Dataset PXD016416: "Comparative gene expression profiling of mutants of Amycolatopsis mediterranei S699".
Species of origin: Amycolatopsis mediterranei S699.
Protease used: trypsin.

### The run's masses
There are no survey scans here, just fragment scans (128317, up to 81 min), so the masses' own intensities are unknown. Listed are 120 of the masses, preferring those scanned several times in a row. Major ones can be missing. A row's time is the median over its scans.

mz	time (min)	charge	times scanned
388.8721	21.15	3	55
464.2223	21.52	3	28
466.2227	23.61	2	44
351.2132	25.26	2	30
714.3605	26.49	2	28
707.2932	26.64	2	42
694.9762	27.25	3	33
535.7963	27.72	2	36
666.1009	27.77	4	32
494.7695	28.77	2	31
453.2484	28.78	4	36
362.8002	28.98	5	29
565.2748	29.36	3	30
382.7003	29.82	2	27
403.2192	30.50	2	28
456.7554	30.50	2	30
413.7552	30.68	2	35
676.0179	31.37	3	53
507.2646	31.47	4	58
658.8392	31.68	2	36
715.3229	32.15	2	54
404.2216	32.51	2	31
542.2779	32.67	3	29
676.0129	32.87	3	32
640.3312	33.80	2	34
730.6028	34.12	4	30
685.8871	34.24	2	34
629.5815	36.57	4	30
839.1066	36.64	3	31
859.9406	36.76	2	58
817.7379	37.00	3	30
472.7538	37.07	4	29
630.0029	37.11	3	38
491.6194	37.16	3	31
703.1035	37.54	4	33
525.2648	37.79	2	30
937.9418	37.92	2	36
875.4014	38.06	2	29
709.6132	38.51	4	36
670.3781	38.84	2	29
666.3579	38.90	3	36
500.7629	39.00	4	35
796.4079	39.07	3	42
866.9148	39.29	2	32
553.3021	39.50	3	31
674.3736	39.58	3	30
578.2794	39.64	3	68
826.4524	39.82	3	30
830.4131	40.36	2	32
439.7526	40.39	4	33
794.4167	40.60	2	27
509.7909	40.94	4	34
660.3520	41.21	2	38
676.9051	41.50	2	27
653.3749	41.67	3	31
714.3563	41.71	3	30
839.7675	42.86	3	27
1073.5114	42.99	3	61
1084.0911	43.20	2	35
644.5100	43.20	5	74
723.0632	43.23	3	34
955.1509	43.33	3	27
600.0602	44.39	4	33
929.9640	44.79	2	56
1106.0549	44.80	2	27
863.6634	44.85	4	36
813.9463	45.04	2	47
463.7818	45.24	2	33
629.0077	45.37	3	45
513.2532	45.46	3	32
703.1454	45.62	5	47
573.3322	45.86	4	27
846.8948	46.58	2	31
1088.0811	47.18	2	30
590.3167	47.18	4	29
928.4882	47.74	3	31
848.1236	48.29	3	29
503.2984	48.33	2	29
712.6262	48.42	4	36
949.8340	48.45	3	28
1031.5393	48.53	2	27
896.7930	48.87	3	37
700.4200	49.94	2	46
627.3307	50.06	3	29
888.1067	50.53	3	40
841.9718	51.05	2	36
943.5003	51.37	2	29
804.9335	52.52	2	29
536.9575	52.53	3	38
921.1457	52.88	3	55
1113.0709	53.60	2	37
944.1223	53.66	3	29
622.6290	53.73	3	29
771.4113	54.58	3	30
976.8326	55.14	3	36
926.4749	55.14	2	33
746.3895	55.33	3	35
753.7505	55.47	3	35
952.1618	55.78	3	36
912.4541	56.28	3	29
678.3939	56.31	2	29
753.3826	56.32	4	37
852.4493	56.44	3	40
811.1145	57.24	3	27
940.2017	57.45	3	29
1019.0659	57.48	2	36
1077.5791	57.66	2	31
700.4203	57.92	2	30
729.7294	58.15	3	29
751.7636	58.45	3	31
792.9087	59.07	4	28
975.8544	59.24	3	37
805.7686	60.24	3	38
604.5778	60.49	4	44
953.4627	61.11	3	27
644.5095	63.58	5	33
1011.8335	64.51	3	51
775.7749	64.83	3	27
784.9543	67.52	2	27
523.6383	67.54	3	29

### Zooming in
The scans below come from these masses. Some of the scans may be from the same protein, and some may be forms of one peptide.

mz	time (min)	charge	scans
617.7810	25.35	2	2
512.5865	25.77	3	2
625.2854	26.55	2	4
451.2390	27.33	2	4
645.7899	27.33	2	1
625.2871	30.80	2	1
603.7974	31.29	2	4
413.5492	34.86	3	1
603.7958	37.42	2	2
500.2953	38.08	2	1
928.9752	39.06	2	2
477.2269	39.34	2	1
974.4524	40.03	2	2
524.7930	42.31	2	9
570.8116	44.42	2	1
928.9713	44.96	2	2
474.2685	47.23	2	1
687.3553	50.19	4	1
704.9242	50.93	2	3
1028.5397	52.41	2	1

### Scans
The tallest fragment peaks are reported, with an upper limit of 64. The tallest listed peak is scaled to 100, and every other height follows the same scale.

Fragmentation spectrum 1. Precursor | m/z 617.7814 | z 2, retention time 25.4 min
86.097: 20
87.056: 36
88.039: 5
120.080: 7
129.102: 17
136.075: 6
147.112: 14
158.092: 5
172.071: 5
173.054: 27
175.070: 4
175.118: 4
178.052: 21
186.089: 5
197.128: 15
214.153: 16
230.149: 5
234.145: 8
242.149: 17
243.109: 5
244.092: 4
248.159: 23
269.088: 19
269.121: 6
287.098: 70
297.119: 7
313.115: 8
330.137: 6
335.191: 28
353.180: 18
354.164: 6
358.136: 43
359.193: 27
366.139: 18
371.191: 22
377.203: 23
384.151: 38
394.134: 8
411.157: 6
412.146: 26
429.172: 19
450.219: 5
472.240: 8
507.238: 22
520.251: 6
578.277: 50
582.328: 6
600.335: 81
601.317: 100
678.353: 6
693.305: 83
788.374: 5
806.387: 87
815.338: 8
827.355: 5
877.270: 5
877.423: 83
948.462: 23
Call: DGNAALDAGDTSK
Match confidence: 99%
Fragment annotation: 86.097 = imm L/I | 87.056 = imm N | 88.039 = a(1) | 129.102 = y(1)-H2O | 147.112 = y(1) | 158.092 = int. NA-CO | 172.071 = int. GN | 173.054 = b(2) | 186.089 = int. NA | 234.145 = y(2) | 243.109 = int. GNA | 244.092 = int. DAG | 269.088 = b(3)-H2O | 287.098 = b(3) | 335.191 = y(3) | 358.136 = b(4) | 371.191 = int. AALD | 411.157 = b(5)-H2O | 412.146 = b(5)-NH3 | 429.172 = b(5) | 450.219 = y(4) | 507.238 = y(5) | 578.277 = y(6) | 693.305 = y(7) | 788.374 = y(8)-H2O | 806.387 = y(8) | 877.423 = y(9) | 948.462 = y(10)

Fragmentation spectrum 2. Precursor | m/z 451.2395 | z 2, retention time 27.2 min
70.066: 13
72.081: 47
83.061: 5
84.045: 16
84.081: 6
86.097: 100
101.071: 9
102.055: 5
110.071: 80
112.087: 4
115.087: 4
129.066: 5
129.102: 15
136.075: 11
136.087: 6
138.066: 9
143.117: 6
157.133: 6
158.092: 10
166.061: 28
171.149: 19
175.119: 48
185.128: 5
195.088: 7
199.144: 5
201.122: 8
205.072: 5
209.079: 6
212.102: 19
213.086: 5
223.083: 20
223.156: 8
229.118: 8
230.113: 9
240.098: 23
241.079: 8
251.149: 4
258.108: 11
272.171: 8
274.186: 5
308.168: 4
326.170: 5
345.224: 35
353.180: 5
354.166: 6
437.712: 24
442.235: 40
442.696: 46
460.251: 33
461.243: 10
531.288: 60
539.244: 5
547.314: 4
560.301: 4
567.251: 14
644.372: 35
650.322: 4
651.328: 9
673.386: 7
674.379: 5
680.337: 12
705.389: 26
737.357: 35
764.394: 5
Call: QEIADAVR
Match confidence: 99%
Fragment annotation: 72.081 = imm V | 84.045 = imm E-H2O | 86.097 = imm L/I | 101.071 = a(1) | 102.055 = imm E | 112.087 = imm R-NH3 | 157.133 = int. IA-CO | 158.092 = y(1)-NH3 | 175.119 = y(1) | 185.128 = int. IA | 230.113 = a(2) | 240.098 = b(2)-H2O | 241.079 = b(2)-NH3 | 258.108 = b(2) | 274.186 = y(2) | 345.224 = y(3) | 353.180 = b(3)-H2O | 354.166 = b(3)-NH3 | 460.251 = y(4) | 531.288 = y(5) | 539.244 = b(5)-H2O | 644.372 = y(6)

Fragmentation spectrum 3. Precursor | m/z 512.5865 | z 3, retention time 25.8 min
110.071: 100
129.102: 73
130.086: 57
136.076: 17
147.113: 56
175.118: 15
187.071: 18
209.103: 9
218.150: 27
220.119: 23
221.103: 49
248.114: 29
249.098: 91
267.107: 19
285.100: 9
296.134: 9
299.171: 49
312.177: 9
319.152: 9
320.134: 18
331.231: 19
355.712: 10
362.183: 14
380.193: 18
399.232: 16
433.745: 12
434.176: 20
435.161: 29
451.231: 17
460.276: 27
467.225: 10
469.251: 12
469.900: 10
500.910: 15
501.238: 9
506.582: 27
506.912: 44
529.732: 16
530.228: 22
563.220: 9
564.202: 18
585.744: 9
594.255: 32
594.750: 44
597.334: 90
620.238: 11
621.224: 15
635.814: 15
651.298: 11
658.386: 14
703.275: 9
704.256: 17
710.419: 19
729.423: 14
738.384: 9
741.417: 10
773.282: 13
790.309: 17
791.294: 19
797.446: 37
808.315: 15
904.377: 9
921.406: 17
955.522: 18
Call: QHADEGTSIHELAK
Match confidence: 99%
Fragment annotation: 110.071 = imm H | 129.102 = y(1)-H2O | 130.086 = y(1)-NH3 | 147.113 = y(1) | 187.071 = int. AD | 209.103 = int. HA | 218.150 = y(2) | 248.114 = b(2)-H2O | 249.098 = b(2)-NH3 | 267.107 = int. HE | 299.171 = y(5)^2 | 319.152 = b(3)-H2O | 320.134 = b(3)-NH3 | 331.231 = y(3) | 355.712 = y(6)^2 | 362.183 = int. IHE-H2O | 380.193 = int. IHE | 399.232 = y(7)^2 | 434.176 = b(4)-H2O | 435.161 = b(4)-NH3 | 451.231 = int. HELA | 460.276 = y(4) | 467.225 = int. SIHE | 469.251 = y(9)-H2O^2 | 469.900 = y(13)^3 | 506.582 = p-H2O^3 | 506.912 = p-NH3^3 | 529.732 = b(10)-H2O^2 | 530.228 = b(10)-NH3^2 | 563.220 = b(5)-H2O | 564.202 = b(5)-NH3 | 594.255 = b(11)-H2O^2 | 594.750 = b(11)-NH3^2 | 597.334 = y(5) | 620.238 = b(6)-H2O | 621.224 = b(6)-NH3 | 635.814 = y(12)^2 | 651.298 = b(12)-NH3^2 | 710.419 = y(6) | 797.446 = y(7) | 808.315 = b(8)-H2O | 921.406 = b(9)-H2O | 955.522 = y(9)

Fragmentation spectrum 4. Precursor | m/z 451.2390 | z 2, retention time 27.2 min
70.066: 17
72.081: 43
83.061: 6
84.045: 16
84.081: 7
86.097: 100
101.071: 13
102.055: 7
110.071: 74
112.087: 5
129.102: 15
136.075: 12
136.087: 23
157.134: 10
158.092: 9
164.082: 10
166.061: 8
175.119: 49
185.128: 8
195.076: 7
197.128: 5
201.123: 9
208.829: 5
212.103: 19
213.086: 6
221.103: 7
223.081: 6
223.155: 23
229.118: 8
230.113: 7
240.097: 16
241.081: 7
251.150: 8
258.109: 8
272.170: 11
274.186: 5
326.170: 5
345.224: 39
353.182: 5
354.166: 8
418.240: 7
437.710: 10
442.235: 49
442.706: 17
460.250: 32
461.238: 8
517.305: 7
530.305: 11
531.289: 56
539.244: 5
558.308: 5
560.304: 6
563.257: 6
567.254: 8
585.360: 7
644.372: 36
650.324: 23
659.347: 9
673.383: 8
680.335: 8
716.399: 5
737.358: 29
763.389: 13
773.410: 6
The same precursor as scan 2 and at about the same time. The peaks in common include that scan's b(2), y(1), y(2), y(3), y(4), y(5) and y(6).
Call: QEIADAVR
Match confidence: 99%
Fragment annotation: 72.081 = imm V | 84.045 = imm E-H2O | 86.097 = imm L/I | 101.071 = a(1) | 102.055 = imm E | 112.087 = imm R-NH3 | 157.134 = int. IA-CO | 158.092 = y(1)-NH3 | 175.119 = y(1) | 185.128 = int. IA | 230.113 = a(2) | 240.097 = b(2)-H2O | 241.081 = b(2)-NH3 | 258.109 = b(2) | 274.186 = y(2) | 345.224 = y(3) | 353.182 = b(3)-H2O | 354.166 = b(3)-NH3 | 442.235 = b(4) | 460.250 = y(4) | 531.289 = y(5) | 539.244 = b(5)-H2O | 644.372 = y(6) | 773.410 = y(7)

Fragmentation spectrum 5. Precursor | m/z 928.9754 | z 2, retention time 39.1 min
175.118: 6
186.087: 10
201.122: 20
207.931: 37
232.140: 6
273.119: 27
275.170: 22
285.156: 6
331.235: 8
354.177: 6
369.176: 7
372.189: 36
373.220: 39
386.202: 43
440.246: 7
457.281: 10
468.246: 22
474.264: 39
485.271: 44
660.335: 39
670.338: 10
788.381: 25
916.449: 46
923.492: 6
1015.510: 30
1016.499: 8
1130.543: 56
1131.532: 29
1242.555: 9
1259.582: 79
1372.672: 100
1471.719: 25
Call: LSGQVLEDVQQGETPTR
Match confidence: 99%
Fragment annotation: 175.118 = y(1) | 186.087 = int. GQ | 201.122 = b(2) | 273.119 = int. SGQ | 285.156 = int. GQV | 369.176 = b(4)-NH3 | 372.189 = int. SGQV | 373.220 = y(3) | 386.202 = b(4) | 468.246 = b(5)-NH3 | 474.264 = y(4) | 485.271 = b(5) | 660.335 = y(6) | 788.381 = y(7) | 916.449 = y(8) | 923.492 = b(9)-H2O | 1015.510 = y(9) | 1130.543 = y(10) | 1242.555 = y(11)-NH3 | 1259.582 = y(11) | 1372.672 = y(12) | 1471.719 = y(13)

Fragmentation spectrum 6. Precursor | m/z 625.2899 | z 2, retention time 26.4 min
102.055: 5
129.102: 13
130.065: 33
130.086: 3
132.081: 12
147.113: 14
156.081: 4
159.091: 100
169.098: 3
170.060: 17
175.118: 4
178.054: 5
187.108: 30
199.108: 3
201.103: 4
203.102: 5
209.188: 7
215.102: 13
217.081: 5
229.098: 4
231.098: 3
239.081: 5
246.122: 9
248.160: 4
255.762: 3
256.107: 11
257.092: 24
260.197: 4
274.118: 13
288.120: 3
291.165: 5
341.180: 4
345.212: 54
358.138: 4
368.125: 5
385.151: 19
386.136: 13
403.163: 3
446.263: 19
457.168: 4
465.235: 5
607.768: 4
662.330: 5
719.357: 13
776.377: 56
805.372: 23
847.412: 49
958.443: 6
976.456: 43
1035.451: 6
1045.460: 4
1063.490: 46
Call: WSEAGGSETPTK
Match confidence: 99%
Fragment annotation: 102.055 = imm E | 129.102 = y(1)-H2O | 130.086 = y(1)-NH3 | 147.113 = y(1) | 159.091 = imm W | 199.108 = int. TP | 203.102 = int. ET-CO | 217.081 = int. SE | 231.098 = int. ET | 246.122 = a(2) | 248.160 = y(2) | 256.107 = b(2)-H2O | 274.118 = b(2) | 288.120 = int. SEA | 345.212 = y(3) | 385.151 = b(3)-H2O | 403.163 = b(3) | 446.263 = y(4) | 662.330 = y(6) | 719.357 = y(7) | 776.377 = y(8) | 847.412 = y(9) | 958.443 = y(10)-H2O | 976.456 = y(10) | 1063.490 = y(11)

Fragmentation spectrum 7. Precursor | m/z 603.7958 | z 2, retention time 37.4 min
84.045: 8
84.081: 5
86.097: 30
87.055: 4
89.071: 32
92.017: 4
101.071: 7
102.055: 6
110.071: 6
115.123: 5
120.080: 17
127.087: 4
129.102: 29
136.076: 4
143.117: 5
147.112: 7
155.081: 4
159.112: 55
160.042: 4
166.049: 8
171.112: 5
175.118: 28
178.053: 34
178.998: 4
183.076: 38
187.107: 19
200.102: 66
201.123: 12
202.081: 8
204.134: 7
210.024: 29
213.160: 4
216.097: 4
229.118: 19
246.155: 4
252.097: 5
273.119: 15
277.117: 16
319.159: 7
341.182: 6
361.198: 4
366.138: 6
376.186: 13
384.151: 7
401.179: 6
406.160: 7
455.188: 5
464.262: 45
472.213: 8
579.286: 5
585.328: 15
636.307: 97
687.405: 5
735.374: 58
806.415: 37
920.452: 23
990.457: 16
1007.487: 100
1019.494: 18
Call: AQSNAVGDAFAR
Match confidence: 99%
Fragment annotation: 84.045 = imm Q-NH3 | 87.055 = imm N | 101.071 = imm Q | 120.080 = imm F | 143.117 = int. AV-CO | 171.112 = int. AV | 175.118 = y(1) | 183.076 = b(2)-NH3 | 200.102 = b(2) | 202.081 = int. SN | 216.097 = int. QS | 246.155 = y(2) | 273.119 = int. SNA | 384.151 = b(4)-NH3 | 401.179 = b(4) | 455.188 = b(5)-NH3 | 464.262 = y(4) | 472.213 = b(5) | 579.286 = y(5) | 636.307 = y(6) | 735.374 = y(7) | 806.415 = y(8) | 920.452 = y(9) | 990.457 = y(10)-NH3 | 1007.487 = y(10)

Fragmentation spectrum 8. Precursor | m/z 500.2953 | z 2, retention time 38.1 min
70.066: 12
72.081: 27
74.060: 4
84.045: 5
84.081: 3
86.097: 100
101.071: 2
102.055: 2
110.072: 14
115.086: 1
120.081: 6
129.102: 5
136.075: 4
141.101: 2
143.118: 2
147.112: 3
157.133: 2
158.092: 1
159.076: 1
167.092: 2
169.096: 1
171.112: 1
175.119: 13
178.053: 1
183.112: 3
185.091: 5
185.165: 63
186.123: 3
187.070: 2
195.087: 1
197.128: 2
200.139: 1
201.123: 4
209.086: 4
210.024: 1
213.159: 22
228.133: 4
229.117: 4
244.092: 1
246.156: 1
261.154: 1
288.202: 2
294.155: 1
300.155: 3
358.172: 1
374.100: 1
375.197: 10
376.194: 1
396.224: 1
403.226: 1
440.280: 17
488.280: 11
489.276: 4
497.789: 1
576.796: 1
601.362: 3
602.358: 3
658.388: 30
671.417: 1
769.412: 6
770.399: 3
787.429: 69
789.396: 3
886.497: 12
Call: IVEGLLAER
Match confidence: 99%
Fragment annotation: 72.081 = imm V | 84.045 = imm E-H2O | 86.097 = imm L/I | 102.055 = imm E | 143.118 = int. GL-CO | 158.092 = y(1)-NH3 | 159.076 = int. EG-CO | 171.112 = int. GL | 175.119 = y(1) | 185.165 = a(2) | 187.070 = int. EG | 201.123 = int. VE-CO | 213.159 = b(2) | 229.117 = int. VE | 300.155 = int. EGL | 358.172 = y(3)-NH3 | 375.197 = y(3) | 488.280 = y(4) | 601.362 = y(5) | 658.388 = y(6) | 769.412 = y(7)-H2O | 770.399 = y(7)-NH3 | 787.429 = y(7) | 886.497 = y(8)

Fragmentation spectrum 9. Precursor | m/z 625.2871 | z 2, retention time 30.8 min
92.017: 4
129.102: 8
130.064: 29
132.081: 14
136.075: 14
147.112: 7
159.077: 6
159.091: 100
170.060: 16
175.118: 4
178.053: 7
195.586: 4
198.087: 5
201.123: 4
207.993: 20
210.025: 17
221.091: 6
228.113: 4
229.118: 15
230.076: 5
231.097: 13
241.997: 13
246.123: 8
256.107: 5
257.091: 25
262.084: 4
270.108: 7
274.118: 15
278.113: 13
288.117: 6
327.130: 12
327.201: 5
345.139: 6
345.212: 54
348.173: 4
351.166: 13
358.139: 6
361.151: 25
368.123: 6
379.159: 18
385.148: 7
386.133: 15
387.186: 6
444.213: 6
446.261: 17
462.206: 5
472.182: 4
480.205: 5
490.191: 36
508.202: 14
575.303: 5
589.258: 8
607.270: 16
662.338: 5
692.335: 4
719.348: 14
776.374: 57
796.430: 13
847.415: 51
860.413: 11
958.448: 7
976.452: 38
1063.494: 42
Same precursor as scan 6, but 4 min later. Shared peaks include that scan's y(3), y(4), y(6), y(7), y(8), y(9), y(10) and y(11).
Call: WSEAGGSETPTK
Match confidence: 99%
Fragment annotation: 129.102 = y(1)-H2O | 147.112 = y(1) | 159.091 = imm W | 231.097 = int. ET | 246.123 = a(2) | 256.107 = b(2)-H2O | 270.108 = int. SEA-H2O | 274.118 = b(2) | 288.117 = int. SEA | 327.201 = y(3)-H2O | 345.139 = int. SEAG | 345.212 = y(3) | 385.148 = b(3)-H2O | 446.261 = y(4) | 575.303 = y(5) | 662.338 = y(6) | 719.348 = y(7) | 776.374 = y(8) | 847.415 = y(9) | 958.448 = y(10)-H2O | 976.452 = y(10) | 1063.494 = y(11)

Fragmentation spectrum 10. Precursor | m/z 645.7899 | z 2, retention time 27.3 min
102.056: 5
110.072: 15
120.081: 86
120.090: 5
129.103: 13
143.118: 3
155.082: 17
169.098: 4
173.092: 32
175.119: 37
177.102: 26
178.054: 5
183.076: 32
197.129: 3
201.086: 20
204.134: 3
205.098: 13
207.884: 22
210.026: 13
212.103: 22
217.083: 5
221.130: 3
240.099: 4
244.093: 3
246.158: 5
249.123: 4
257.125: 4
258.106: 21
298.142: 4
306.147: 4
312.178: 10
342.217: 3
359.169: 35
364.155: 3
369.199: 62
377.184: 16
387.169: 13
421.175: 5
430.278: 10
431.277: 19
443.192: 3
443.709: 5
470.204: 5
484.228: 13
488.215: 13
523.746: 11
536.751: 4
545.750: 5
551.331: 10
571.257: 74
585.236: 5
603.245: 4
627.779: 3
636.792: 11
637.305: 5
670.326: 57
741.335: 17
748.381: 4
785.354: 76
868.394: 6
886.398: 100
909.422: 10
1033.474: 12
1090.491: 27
Call: EAGFTDVSDGHR
Match confidence: 99%
Fragment annotation: 102.056 = a(1) | 110.072 = imm H | 120.081 = imm F | 173.092 = a(2) | 175.119 = y(1) | 177.102 = int. GF-CO | 183.076 = b(2)-H2O | 201.086 = b(2) | 205.098 = int. GF | 217.083 = int. TD | 221.130 = int. FT-CO | 240.099 = b(3)-H2O | 249.123 = int. FT | 258.106 = b(3) | 306.147 = int. GFT | 312.178 = y(2) | 369.199 = y(3) | 377.184 = int. AGFT | 387.169 = b(4)-H2O | 443.709 = y(8)^2 | 484.228 = y(4) | 488.215 = b(5)-H2O | 536.751 = y(10)-H2O^2 | 545.750 = y(10)^2 | 571.257 = y(5) | 603.245 = b(6)-H2O | 670.326 = y(6) | 785.354 = y(7) | 868.394 = y(8)-H2O | 886.398 = y(8) | 1033.474 = y(9) | 1090.491 = y(10)

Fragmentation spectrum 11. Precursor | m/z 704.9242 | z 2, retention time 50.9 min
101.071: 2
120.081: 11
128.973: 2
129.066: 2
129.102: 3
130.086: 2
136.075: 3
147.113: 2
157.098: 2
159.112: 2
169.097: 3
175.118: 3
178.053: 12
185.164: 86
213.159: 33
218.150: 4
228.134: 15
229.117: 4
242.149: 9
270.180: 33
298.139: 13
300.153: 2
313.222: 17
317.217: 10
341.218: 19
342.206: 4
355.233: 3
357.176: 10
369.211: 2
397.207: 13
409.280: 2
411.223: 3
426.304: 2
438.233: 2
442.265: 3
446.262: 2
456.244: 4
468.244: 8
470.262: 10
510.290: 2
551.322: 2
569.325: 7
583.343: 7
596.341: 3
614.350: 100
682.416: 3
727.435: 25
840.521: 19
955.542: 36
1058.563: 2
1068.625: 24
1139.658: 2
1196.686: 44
Call: IVGALDLLPAEVAK
Match confidence: 99%
Fragment annotation: 101.071 = int. GA-CO | 129.066 = int. GA | 129.102 = y(1)-H2O | 130.086 = y(1)-NH3 | 147.113 = y(1) | 157.098 = int. VG | 169.097 = int. PA | 185.164 = a(2) | 213.159 = b(2) | 218.150 = y(2) | 228.134 = int. VGA | 229.117 = int. LD | 242.149 = int. GAL | 270.180 = b(3) | 298.139 = int. PAE | 300.153 = int. ALD | 313.222 = a(4) | 317.217 = y(3) | 341.218 = b(4) | 357.176 = int. GALD | 397.207 = int. PAEV | 411.223 = int. LPAE | 446.262 = y(4) | 468.244 = int. PAEVA | 551.322 = b(6)-H2O | 569.325 = b(6) | 596.341 = y(6)-H2O | 614.350 = y(6) | 682.416 = b(7) | 727.435 = y(7) | 840.521 = y(8) | 955.542 = y(9) | 1068.625 = y(10) | 1139.658 = y(11) | 1196.686 = y(12)

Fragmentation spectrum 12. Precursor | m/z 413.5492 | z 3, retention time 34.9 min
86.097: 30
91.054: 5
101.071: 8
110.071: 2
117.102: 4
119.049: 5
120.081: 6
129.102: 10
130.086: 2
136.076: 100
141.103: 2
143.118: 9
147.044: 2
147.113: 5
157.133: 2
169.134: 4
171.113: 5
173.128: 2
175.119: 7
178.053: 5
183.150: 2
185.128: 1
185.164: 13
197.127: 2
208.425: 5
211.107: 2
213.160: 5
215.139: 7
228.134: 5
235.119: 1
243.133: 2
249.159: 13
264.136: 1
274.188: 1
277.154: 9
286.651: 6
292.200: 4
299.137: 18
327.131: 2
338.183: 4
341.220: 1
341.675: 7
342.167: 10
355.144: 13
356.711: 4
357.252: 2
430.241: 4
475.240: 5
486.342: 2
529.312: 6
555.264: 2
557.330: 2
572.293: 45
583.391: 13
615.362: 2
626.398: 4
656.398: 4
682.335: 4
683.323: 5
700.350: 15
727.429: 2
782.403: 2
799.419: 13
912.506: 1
Call: YYLVQPHYR
Match confidence: 99%
Fragment annotation: 86.097 = imm L/I | 101.071 = imm Q | 110.071 = imm H | 136.076 = imm Y | 175.119 = y(1) | 185.164 = int. LV-CO | 213.160 = int. LV | 228.134 = int. VQ | 235.119 = int. PH | 249.159 = int. YL-CO | 277.154 = int. YL | 286.651 = y(4)^2 | 299.137 = a(2) | 327.131 = b(2) | 338.183 = y(2) | 341.220 = int. LVQ | 342.167 = y(5)-NH3^2 | 475.240 = y(3) | 555.264 = y(4)-NH3 | 572.293 = y(4) | 683.323 = y(5)-NH3 | 700.350 = y(5) | 782.403 = y(6)-NH3 | 799.419 = y(6) | 912.506 = y(7)

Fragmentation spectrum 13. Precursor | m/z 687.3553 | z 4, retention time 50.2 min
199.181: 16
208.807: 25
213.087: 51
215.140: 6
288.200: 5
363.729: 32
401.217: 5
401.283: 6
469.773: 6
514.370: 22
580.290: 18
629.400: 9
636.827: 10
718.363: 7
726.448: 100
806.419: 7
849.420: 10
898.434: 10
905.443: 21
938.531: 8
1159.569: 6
Call: ILDVDHISEHLYTSGQPDPDLIIR
Match confidence: 90%
Fragment annotation: 199.181 = a(2) | 213.087 = int. PD | 288.200 = y(2) | 363.729 = y(6)^2 | 401.283 = y(3) | 469.773 = y(8)^2 | 514.370 = y(4) | 580.290 = b(10)^2 | 629.400 = y(5) | 636.827 = b(11)^2 | 718.363 = b(12)^2 | 726.448 = y(6) | 938.531 = y(8) | 1159.569 = b(10)

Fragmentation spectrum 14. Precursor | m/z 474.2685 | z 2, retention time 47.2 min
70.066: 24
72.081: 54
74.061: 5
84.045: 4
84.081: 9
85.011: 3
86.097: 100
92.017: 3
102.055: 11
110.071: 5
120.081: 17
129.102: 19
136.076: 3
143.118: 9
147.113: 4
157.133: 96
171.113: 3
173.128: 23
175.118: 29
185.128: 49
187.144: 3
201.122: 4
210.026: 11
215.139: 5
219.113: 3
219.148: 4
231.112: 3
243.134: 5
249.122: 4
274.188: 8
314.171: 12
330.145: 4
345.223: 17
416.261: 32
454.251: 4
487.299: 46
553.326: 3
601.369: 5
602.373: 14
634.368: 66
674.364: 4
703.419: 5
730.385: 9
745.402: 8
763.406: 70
Call: ALEFAAAVR
Match confidence: 99%
Fragment annotation: 72.081 = imm V | 84.045 = imm E-H2O | 86.097 = imm L/I | 102.055 = imm E | 120.081 = imm F | 143.118 = int. AV-CO | 157.133 = a(2) | 171.113 = int. AV | 175.118 = y(1) | 185.128 = b(2) | 215.139 = int. LE-CO | 219.113 = int. FA | 243.134 = int. LE | 274.188 = y(2) | 314.171 = b(3) | 345.223 = y(3) | 416.261 = y(4) | 487.299 = y(5) | 634.368 = y(6) | 745.402 = y(7)-H2O | 763.406 = y(7)

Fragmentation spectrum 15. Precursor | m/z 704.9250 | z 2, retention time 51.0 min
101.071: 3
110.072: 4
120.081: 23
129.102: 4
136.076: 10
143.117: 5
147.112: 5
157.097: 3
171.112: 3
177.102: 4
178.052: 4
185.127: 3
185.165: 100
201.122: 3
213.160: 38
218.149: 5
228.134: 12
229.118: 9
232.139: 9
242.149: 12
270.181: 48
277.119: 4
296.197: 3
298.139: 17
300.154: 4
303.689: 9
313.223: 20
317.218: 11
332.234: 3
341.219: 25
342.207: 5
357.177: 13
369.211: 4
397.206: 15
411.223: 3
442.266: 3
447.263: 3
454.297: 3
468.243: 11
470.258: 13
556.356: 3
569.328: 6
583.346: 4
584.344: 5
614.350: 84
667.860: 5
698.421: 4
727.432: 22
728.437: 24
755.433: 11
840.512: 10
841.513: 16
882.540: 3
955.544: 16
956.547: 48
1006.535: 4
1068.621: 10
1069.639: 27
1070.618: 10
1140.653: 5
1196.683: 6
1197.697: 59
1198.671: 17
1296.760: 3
The same precursor as scan 11 and at about the same time. Recurring here: scan 11's y(2), y(3), y(6), y(7), y(8), y(9), y(10) and y(12).
Call: IVGALDLLPAEVAK
Match confidence: 99%
Fragment annotation: 129.102 = y(1)-H2O | 143.117 = int. VA-CO | 147.112 = y(1) | 157.097 = int. VG | 171.112 = int. VA | 185.127 = int. AL | 185.165 = a(2) | 201.122 = y(2)-NH3 | 213.160 = b(2) | 218.149 = y(2) | 228.134 = int. VGA | 229.118 = int. LD | 242.149 = int. GAL | 270.181 = b(3) | 298.139 = int. PAE | 300.154 = int. ALD | 313.223 = a(4) | 317.218 = y(3) | 341.219 = b(4) | 357.177 = int. GALD | 397.206 = int. PAEV | 411.223 = int. LPAE | 454.297 = b(5) | 468.243 = int. PAEVA | 569.328 = b(6) | 614.350 = y(6) | 727.432 = y(7) | 840.512 = y(8) | 955.544 = y(9) | 1068.621 = y(10) | 1196.683 = y(12)

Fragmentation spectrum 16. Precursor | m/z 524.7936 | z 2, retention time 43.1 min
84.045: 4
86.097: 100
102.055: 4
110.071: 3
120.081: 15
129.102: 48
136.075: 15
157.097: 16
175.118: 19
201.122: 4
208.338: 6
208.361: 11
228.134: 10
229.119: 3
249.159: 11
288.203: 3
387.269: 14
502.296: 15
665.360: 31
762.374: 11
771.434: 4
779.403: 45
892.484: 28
Call: GVLNYDVLR
Match confidence: 99%
Fragment annotation: 86.097 = imm L/I | 129.102 = a(2) | 136.075 = imm Y | 157.097 = b(2) | 175.118 = y(1) | 228.134 = int. LN | 288.203 = y(2) | 387.269 = y(3) | 502.296 = y(4) | 665.360 = y(5) | 762.374 = y(6)-NH3 | 779.403 = y(6) | 892.484 = y(7)

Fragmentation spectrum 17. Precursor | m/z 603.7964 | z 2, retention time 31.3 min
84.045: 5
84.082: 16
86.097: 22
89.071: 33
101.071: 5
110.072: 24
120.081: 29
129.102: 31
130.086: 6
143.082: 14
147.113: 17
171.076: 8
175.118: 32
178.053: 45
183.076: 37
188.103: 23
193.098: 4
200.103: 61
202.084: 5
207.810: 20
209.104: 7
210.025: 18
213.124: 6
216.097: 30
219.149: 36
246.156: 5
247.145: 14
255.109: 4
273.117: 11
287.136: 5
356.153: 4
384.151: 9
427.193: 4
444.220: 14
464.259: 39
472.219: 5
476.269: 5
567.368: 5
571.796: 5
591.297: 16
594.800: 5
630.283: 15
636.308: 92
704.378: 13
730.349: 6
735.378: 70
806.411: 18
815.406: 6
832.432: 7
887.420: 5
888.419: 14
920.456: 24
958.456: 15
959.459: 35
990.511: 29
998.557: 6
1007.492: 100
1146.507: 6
The same precursor as scan 7, but 6 min earlier. The peaks in common include scan 7's y(1), y(2), y(4), y(6), y(7), y(8), y(9) and y(10).
Call: AQSNAVGDAFAR
Match confidence: 99%
Fragment annotation: 84.045 = imm Q-NH3 | 101.071 = imm Q | 120.081 = imm F | 175.118 = y(1) | 183.076 = b(2)-NH3 | 188.103 = int. QS-CO | 200.103 = b(2) | 202.084 = int. SN | 216.097 = int. QS | 246.156 = y(2) | 255.109 = int. SNA-H2O | 273.117 = int. SNA | 287.136 = b(3) | 384.151 = b(4)-NH3 | 464.259 = y(4) | 472.219 = b(5) | 636.308 = y(6) | 735.378 = y(7) | 806.411 = y(8) | 920.456 = y(9) | 1007.492 = y(10)
Apparently also in the isolation window: FVAGTVGEPGDR (2+), giving 247.145 = b(2) | 444.220 = y(4) | 630.283 = y(6) | 887.420 = y(9) | 958.456 = y(10)

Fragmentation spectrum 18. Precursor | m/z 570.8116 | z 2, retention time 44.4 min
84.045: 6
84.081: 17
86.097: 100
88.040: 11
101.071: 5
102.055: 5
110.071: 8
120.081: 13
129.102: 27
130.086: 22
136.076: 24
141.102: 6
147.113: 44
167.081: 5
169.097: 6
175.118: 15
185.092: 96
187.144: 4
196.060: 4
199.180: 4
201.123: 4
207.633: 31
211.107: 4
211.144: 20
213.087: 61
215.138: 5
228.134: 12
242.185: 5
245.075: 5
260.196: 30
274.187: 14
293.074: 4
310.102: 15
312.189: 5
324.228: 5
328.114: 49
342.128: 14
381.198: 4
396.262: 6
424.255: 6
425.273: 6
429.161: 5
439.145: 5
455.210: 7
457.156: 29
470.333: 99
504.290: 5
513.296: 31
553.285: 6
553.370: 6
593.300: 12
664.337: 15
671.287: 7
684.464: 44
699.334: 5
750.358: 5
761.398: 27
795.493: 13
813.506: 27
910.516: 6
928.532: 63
Call: DPDELTPLLK
Match confidence: 99%
Fragment annotation: 84.045 = imm E-H2O | 84.081 = imm K-NH3 | 86.097 = imm L/I | 88.040 = a(1) | 102.055 = imm E | 129.102 = y(1)-H2O | 130.086 = y(1)-NH3 | 147.113 = y(1) | 185.092 = a(2) | 187.144 = int. LT-CO | 211.144 = int. PL | 213.087 = b(2) | 215.138 = int. LT | 242.185 = y(2)-H2O | 245.075 = int. DE | 260.196 = y(2) | 310.102 = b(3)-H2O | 312.189 = int. LTP | 324.228 = int. PLL | 328.114 = b(3) | 342.128 = int. PDE | 425.273 = int. LTPL | 429.161 = a(4) | 439.145 = b(4)-H2O | 455.210 = int. PDEL | 457.156 = b(4) | 470.333 = y(4) | 504.290 = y(9)-H2O^2 | 513.296 = y(9)^2 | 553.370 = y(5)-H2O | 671.287 = b(6) | 684.464 = y(6) | 795.493 = y(7)-H2O | 813.506 = y(7) | 910.516 = y(8)-H2O | 928.532 = y(8)

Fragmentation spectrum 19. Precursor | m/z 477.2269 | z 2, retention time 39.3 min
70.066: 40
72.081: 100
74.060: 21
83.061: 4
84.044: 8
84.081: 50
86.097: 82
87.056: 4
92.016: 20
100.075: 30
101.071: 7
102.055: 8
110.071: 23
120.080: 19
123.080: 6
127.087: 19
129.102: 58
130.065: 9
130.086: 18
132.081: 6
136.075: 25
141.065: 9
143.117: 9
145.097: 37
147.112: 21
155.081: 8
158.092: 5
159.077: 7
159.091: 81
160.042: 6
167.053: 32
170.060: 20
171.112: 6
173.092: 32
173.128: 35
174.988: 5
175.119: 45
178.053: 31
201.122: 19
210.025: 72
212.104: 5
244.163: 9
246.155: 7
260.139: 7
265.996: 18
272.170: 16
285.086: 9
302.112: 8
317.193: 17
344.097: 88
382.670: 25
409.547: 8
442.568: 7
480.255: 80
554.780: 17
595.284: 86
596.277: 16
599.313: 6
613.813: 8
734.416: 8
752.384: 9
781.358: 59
Call: ATWDYAAR
Match confidence: 99%
Fragment annotation: 74.060 = imm T | 136.075 = imm Y | 145.097 = a(2) | 155.081 = b(2)-H2O | 158.092 = y(1)-NH3 | 159.091 = imm W | 173.092 = b(2) | 175.119 = y(1) | 246.155 = y(2) | 317.193 = y(3) | 382.670 = y(6)-NH3^2 | 480.255 = y(4) | 595.284 = y(5) | 781.358 = y(6)

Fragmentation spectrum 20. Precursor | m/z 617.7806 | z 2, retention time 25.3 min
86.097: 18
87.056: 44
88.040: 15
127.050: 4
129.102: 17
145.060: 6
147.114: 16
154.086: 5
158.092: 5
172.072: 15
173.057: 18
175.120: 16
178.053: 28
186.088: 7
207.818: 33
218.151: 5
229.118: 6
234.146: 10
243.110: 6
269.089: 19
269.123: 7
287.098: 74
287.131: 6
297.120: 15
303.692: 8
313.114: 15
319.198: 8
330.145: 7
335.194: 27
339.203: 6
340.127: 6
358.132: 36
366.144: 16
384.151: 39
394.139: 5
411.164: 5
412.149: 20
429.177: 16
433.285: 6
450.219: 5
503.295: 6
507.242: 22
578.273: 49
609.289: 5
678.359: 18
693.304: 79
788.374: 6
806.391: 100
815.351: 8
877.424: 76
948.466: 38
Same precursor as scan 1 and at about the same time. The peaks in common include that scan's y(3), y(4), y(5), y(6), y(7), y(8), y(9) and y(10).
Call: DGNAALDAGDTSK
Match confidence: 99%
Fragment annotation: 86.097 = imm L/I | 87.056 = imm N | 88.040 = a(1) | 129.102 = y(1)-H2O | 145.060 = a(2) | 147.114 = y(1) | 158.092 = int. NA-CO | 172.072 = int. GN | 173.057 = b(2) | 186.088 = int. NA | 229.118 = int. LD | 234.146 = y(2) | 243.110 = int. GNA | 269.089 = b(3)-H2O | 287.098 = b(3) | 330.145 = a(4) | 335.194 = y(3) | 340.127 = b(4)-H2O | 358.132 = b(4) | 411.164 = b(5)-H2O | 412.149 = b(5)-NH3 | 429.177 = b(5) | 450.219 = y(4) | 507.242 = y(5) | 578.273 = y(6) | 693.304 = y(7) | 788.374 = y(8)-H2O | 806.391 = y(8) | 877.424 = y(9) | 948.466 = y(10)

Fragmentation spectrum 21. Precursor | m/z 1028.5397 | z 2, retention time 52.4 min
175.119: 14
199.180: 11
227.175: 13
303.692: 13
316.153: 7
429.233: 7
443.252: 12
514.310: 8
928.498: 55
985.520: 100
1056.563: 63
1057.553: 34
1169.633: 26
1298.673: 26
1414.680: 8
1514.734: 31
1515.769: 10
Call: IITDVTDELAGPGTAWQLR
Match confidence: 99%
Fragment annotation: 175.119 = y(1) | 199.180 = a(2) | 227.175 = b(2) | 429.233 = int. ITDV | 443.252 = b(4) | 928.498 = y(8) | 985.520 = y(9) | 1056.563 = y(10) | 1169.633 = y(11) | 1298.673 = y(12) | 1514.734 = y(14)

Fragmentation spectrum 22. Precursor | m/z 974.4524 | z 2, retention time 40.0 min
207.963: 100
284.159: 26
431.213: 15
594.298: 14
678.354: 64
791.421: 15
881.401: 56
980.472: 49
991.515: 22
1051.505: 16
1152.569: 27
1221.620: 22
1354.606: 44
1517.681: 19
Call: STIEYSDTAVSEAAQGYR
Match confidence: 90%
Fragment annotation: 284.159 = b(3)-H2O | 431.213 = b(4) | 594.298 = y(5) | 881.401 = y(8) | 980.472 = y(9) | 1051.505 = y(10) | 1152.569 = y(11) | 1354.606 = b(13) | 1517.681 = y(14)

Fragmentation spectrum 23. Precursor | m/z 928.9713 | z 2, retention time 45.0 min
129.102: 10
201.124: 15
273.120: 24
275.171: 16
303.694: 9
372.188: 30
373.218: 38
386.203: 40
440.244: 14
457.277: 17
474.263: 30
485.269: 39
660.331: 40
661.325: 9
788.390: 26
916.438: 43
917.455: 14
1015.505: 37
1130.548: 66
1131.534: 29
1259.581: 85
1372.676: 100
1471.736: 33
The same precursor as scan 5, but 6 min later. The peaks in common include that scan's y(6), y(7), y(8), y(9), y(10), y(11), y(12) and y(13).
Call: LSGQVLEDVQQGETPTR
Match confidence: 99%
Fragment annotation: 201.124 = b(2) | 273.120 = int. SGQ | 372.188 = int. SGQV | 373.218 = y(3) | 386.203 = b(4) | 457.277 = a(5) | 474.263 = y(4) | 485.269 = b(5) | 660.331 = y(6) | 788.390 = y(7) | 916.438 = y(8) | 1015.505 = y(9) | 1130.548 = y(10) | 1259.581 = y(11) | 1372.676 = y(12) | 1471.736 = y(13)

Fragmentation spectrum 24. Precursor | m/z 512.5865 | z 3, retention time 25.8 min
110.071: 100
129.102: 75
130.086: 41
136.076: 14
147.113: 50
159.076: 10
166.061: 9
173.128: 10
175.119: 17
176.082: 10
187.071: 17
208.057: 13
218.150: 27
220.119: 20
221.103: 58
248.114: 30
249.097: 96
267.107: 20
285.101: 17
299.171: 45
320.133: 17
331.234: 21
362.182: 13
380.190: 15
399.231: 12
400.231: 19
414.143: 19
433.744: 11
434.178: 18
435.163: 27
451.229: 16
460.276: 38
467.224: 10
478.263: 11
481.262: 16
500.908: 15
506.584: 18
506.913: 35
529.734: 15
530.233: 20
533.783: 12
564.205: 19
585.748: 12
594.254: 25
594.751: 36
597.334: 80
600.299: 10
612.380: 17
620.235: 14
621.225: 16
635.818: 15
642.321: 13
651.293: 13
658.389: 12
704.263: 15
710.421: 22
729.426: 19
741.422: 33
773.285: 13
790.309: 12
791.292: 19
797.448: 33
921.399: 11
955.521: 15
The same precursor as scan 3 and at about the same time. Recurring here: that scan's y(4), y(5), y(5)^2, y(6), y(7), y(7)^2, y(9) and y(12)^2.
Call: QHADEGTSIHELAK
Match confidence: 99%
Fragment annotation: 110.071 = imm H | 129.102 = y(1)-H2O | 130.086 = y(1)-NH3 | 147.113 = y(1) | 159.076 = int. GT | 187.071 = int. AD | 218.150 = y(2) | 248.114 = b(2)-H2O | 249.097 = b(2)-NH3 | 267.107 = int. HE | 299.171 = y(5)^2 | 320.133 = b(3)-NH3 | 331.234 = y(3) | 362.182 = int. IHE-H2O | 380.190 = int. IHE | 399.231 = y(7)^2 | 434.178 = b(4)-H2O | 435.163 = b(4)-NH3 | 451.229 = int. HELA | 460.276 = y(4) | 467.224 = int. SIHE | 478.263 = y(9)^2 | 506.584 = p-H2O^3 | 506.913 = p-NH3^3 | 529.734 = b(10)-H2O^2 | 530.233 = b(10)-NH3^2 | 533.783 = y(10)-H2O^2 | 564.205 = b(5)-NH3 | 594.254 = b(11)-H2O^2 | 594.751 = b(11)-NH3^2 | 597.334 = y(5) | 600.299 = y(11)^2 | 620.235 = b(6)-H2O | 621.225 = b(6)-NH3 | 635.818 = y(12)^2 | 651.293 = b(12)-NH3^2 | 710.421 = y(6) | 797.448 = y(7) | 921.399 = b(9)-H2O | 955.521 = y(9)
Apparently also in the isolation window: M[Oxidation]HEVIPGAR (2+), giving 175.119 = y(1) | 285.101 = b(2) | 400.231 = y(4) | 414.143 = b(3) | 612.380 = y(6) | 741.422 = y(7)

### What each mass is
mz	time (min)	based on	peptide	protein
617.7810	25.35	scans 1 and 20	DGNAALDAGDTSK	cysS
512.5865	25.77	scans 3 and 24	QHADEGTSIHELAK	Isoprenyl transferase (A0A9R0UD71)
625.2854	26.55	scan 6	WSEAGGSETPTK	cysS
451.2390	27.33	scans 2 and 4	QEIADAVR	Isoprenyl transferase (A0A9R0UD71)
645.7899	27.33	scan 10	EAGFTDVSDGHR	Isoprenyl transferase (A0A9R0UD71)
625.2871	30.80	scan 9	WSEAGGSETPTK	cysS
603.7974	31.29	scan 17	AQSNAVGDAFAR	cysS
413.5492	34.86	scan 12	YYLVQPHYR	cysS
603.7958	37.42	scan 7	AQSNAVGDAFAR	cysS
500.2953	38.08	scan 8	IVEGLLAER	cysS
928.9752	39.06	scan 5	LSGQVLEDVQQGETPTR	cysS
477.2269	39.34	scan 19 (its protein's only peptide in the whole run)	ATWDYAAR	ATP-grasp domain-containing protein (A0A9R0U842) (rests on one peptide)
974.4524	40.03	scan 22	STIEYSDTAVSEAAQGYR	cysS
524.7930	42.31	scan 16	GVLNYDVLR	cysS
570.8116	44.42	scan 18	DPDELTPLLK	Isoprenyl transferase (A0A9R0UD71)
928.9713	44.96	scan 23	LSGQVLEDVQQGETPTR	cysS
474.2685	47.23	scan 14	ALEFAAAVR	cysS
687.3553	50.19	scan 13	ILDVDHISEHLYTSGQPDPDLIIR	Isoprenyl transferase (A0A9R0UD71)
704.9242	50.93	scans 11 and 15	IVGALDLLPAEVAK	Isoprenyl transferase (A0A9R0UD71)
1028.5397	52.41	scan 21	IITDVTDELAGPGTAWQLR	Isoprenyl transferase (A0A9R0UD71)

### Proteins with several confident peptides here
- Scans 1, 5, 6, 7, 8, 9, 12, 14, 16, 17, 20, 22 and 23: 9 peptides of Cysteine--tRNA ligase (cysS, A0A9R0P720). These scans cover residues 17-25, 128-144, 211-222, 261-287, 334-355, 370-381 and 387-395 of its 435 residues.
- Scans 2, 3, 4, 10, 11, 13, 15, 18, 21 and 24: 7 peptides of Isoprenyl transferase (RAM_41485, A0A9R0UD71). These scans cover residues 38-49, 83-125, 152-159 and 164-201 of its 252 residues.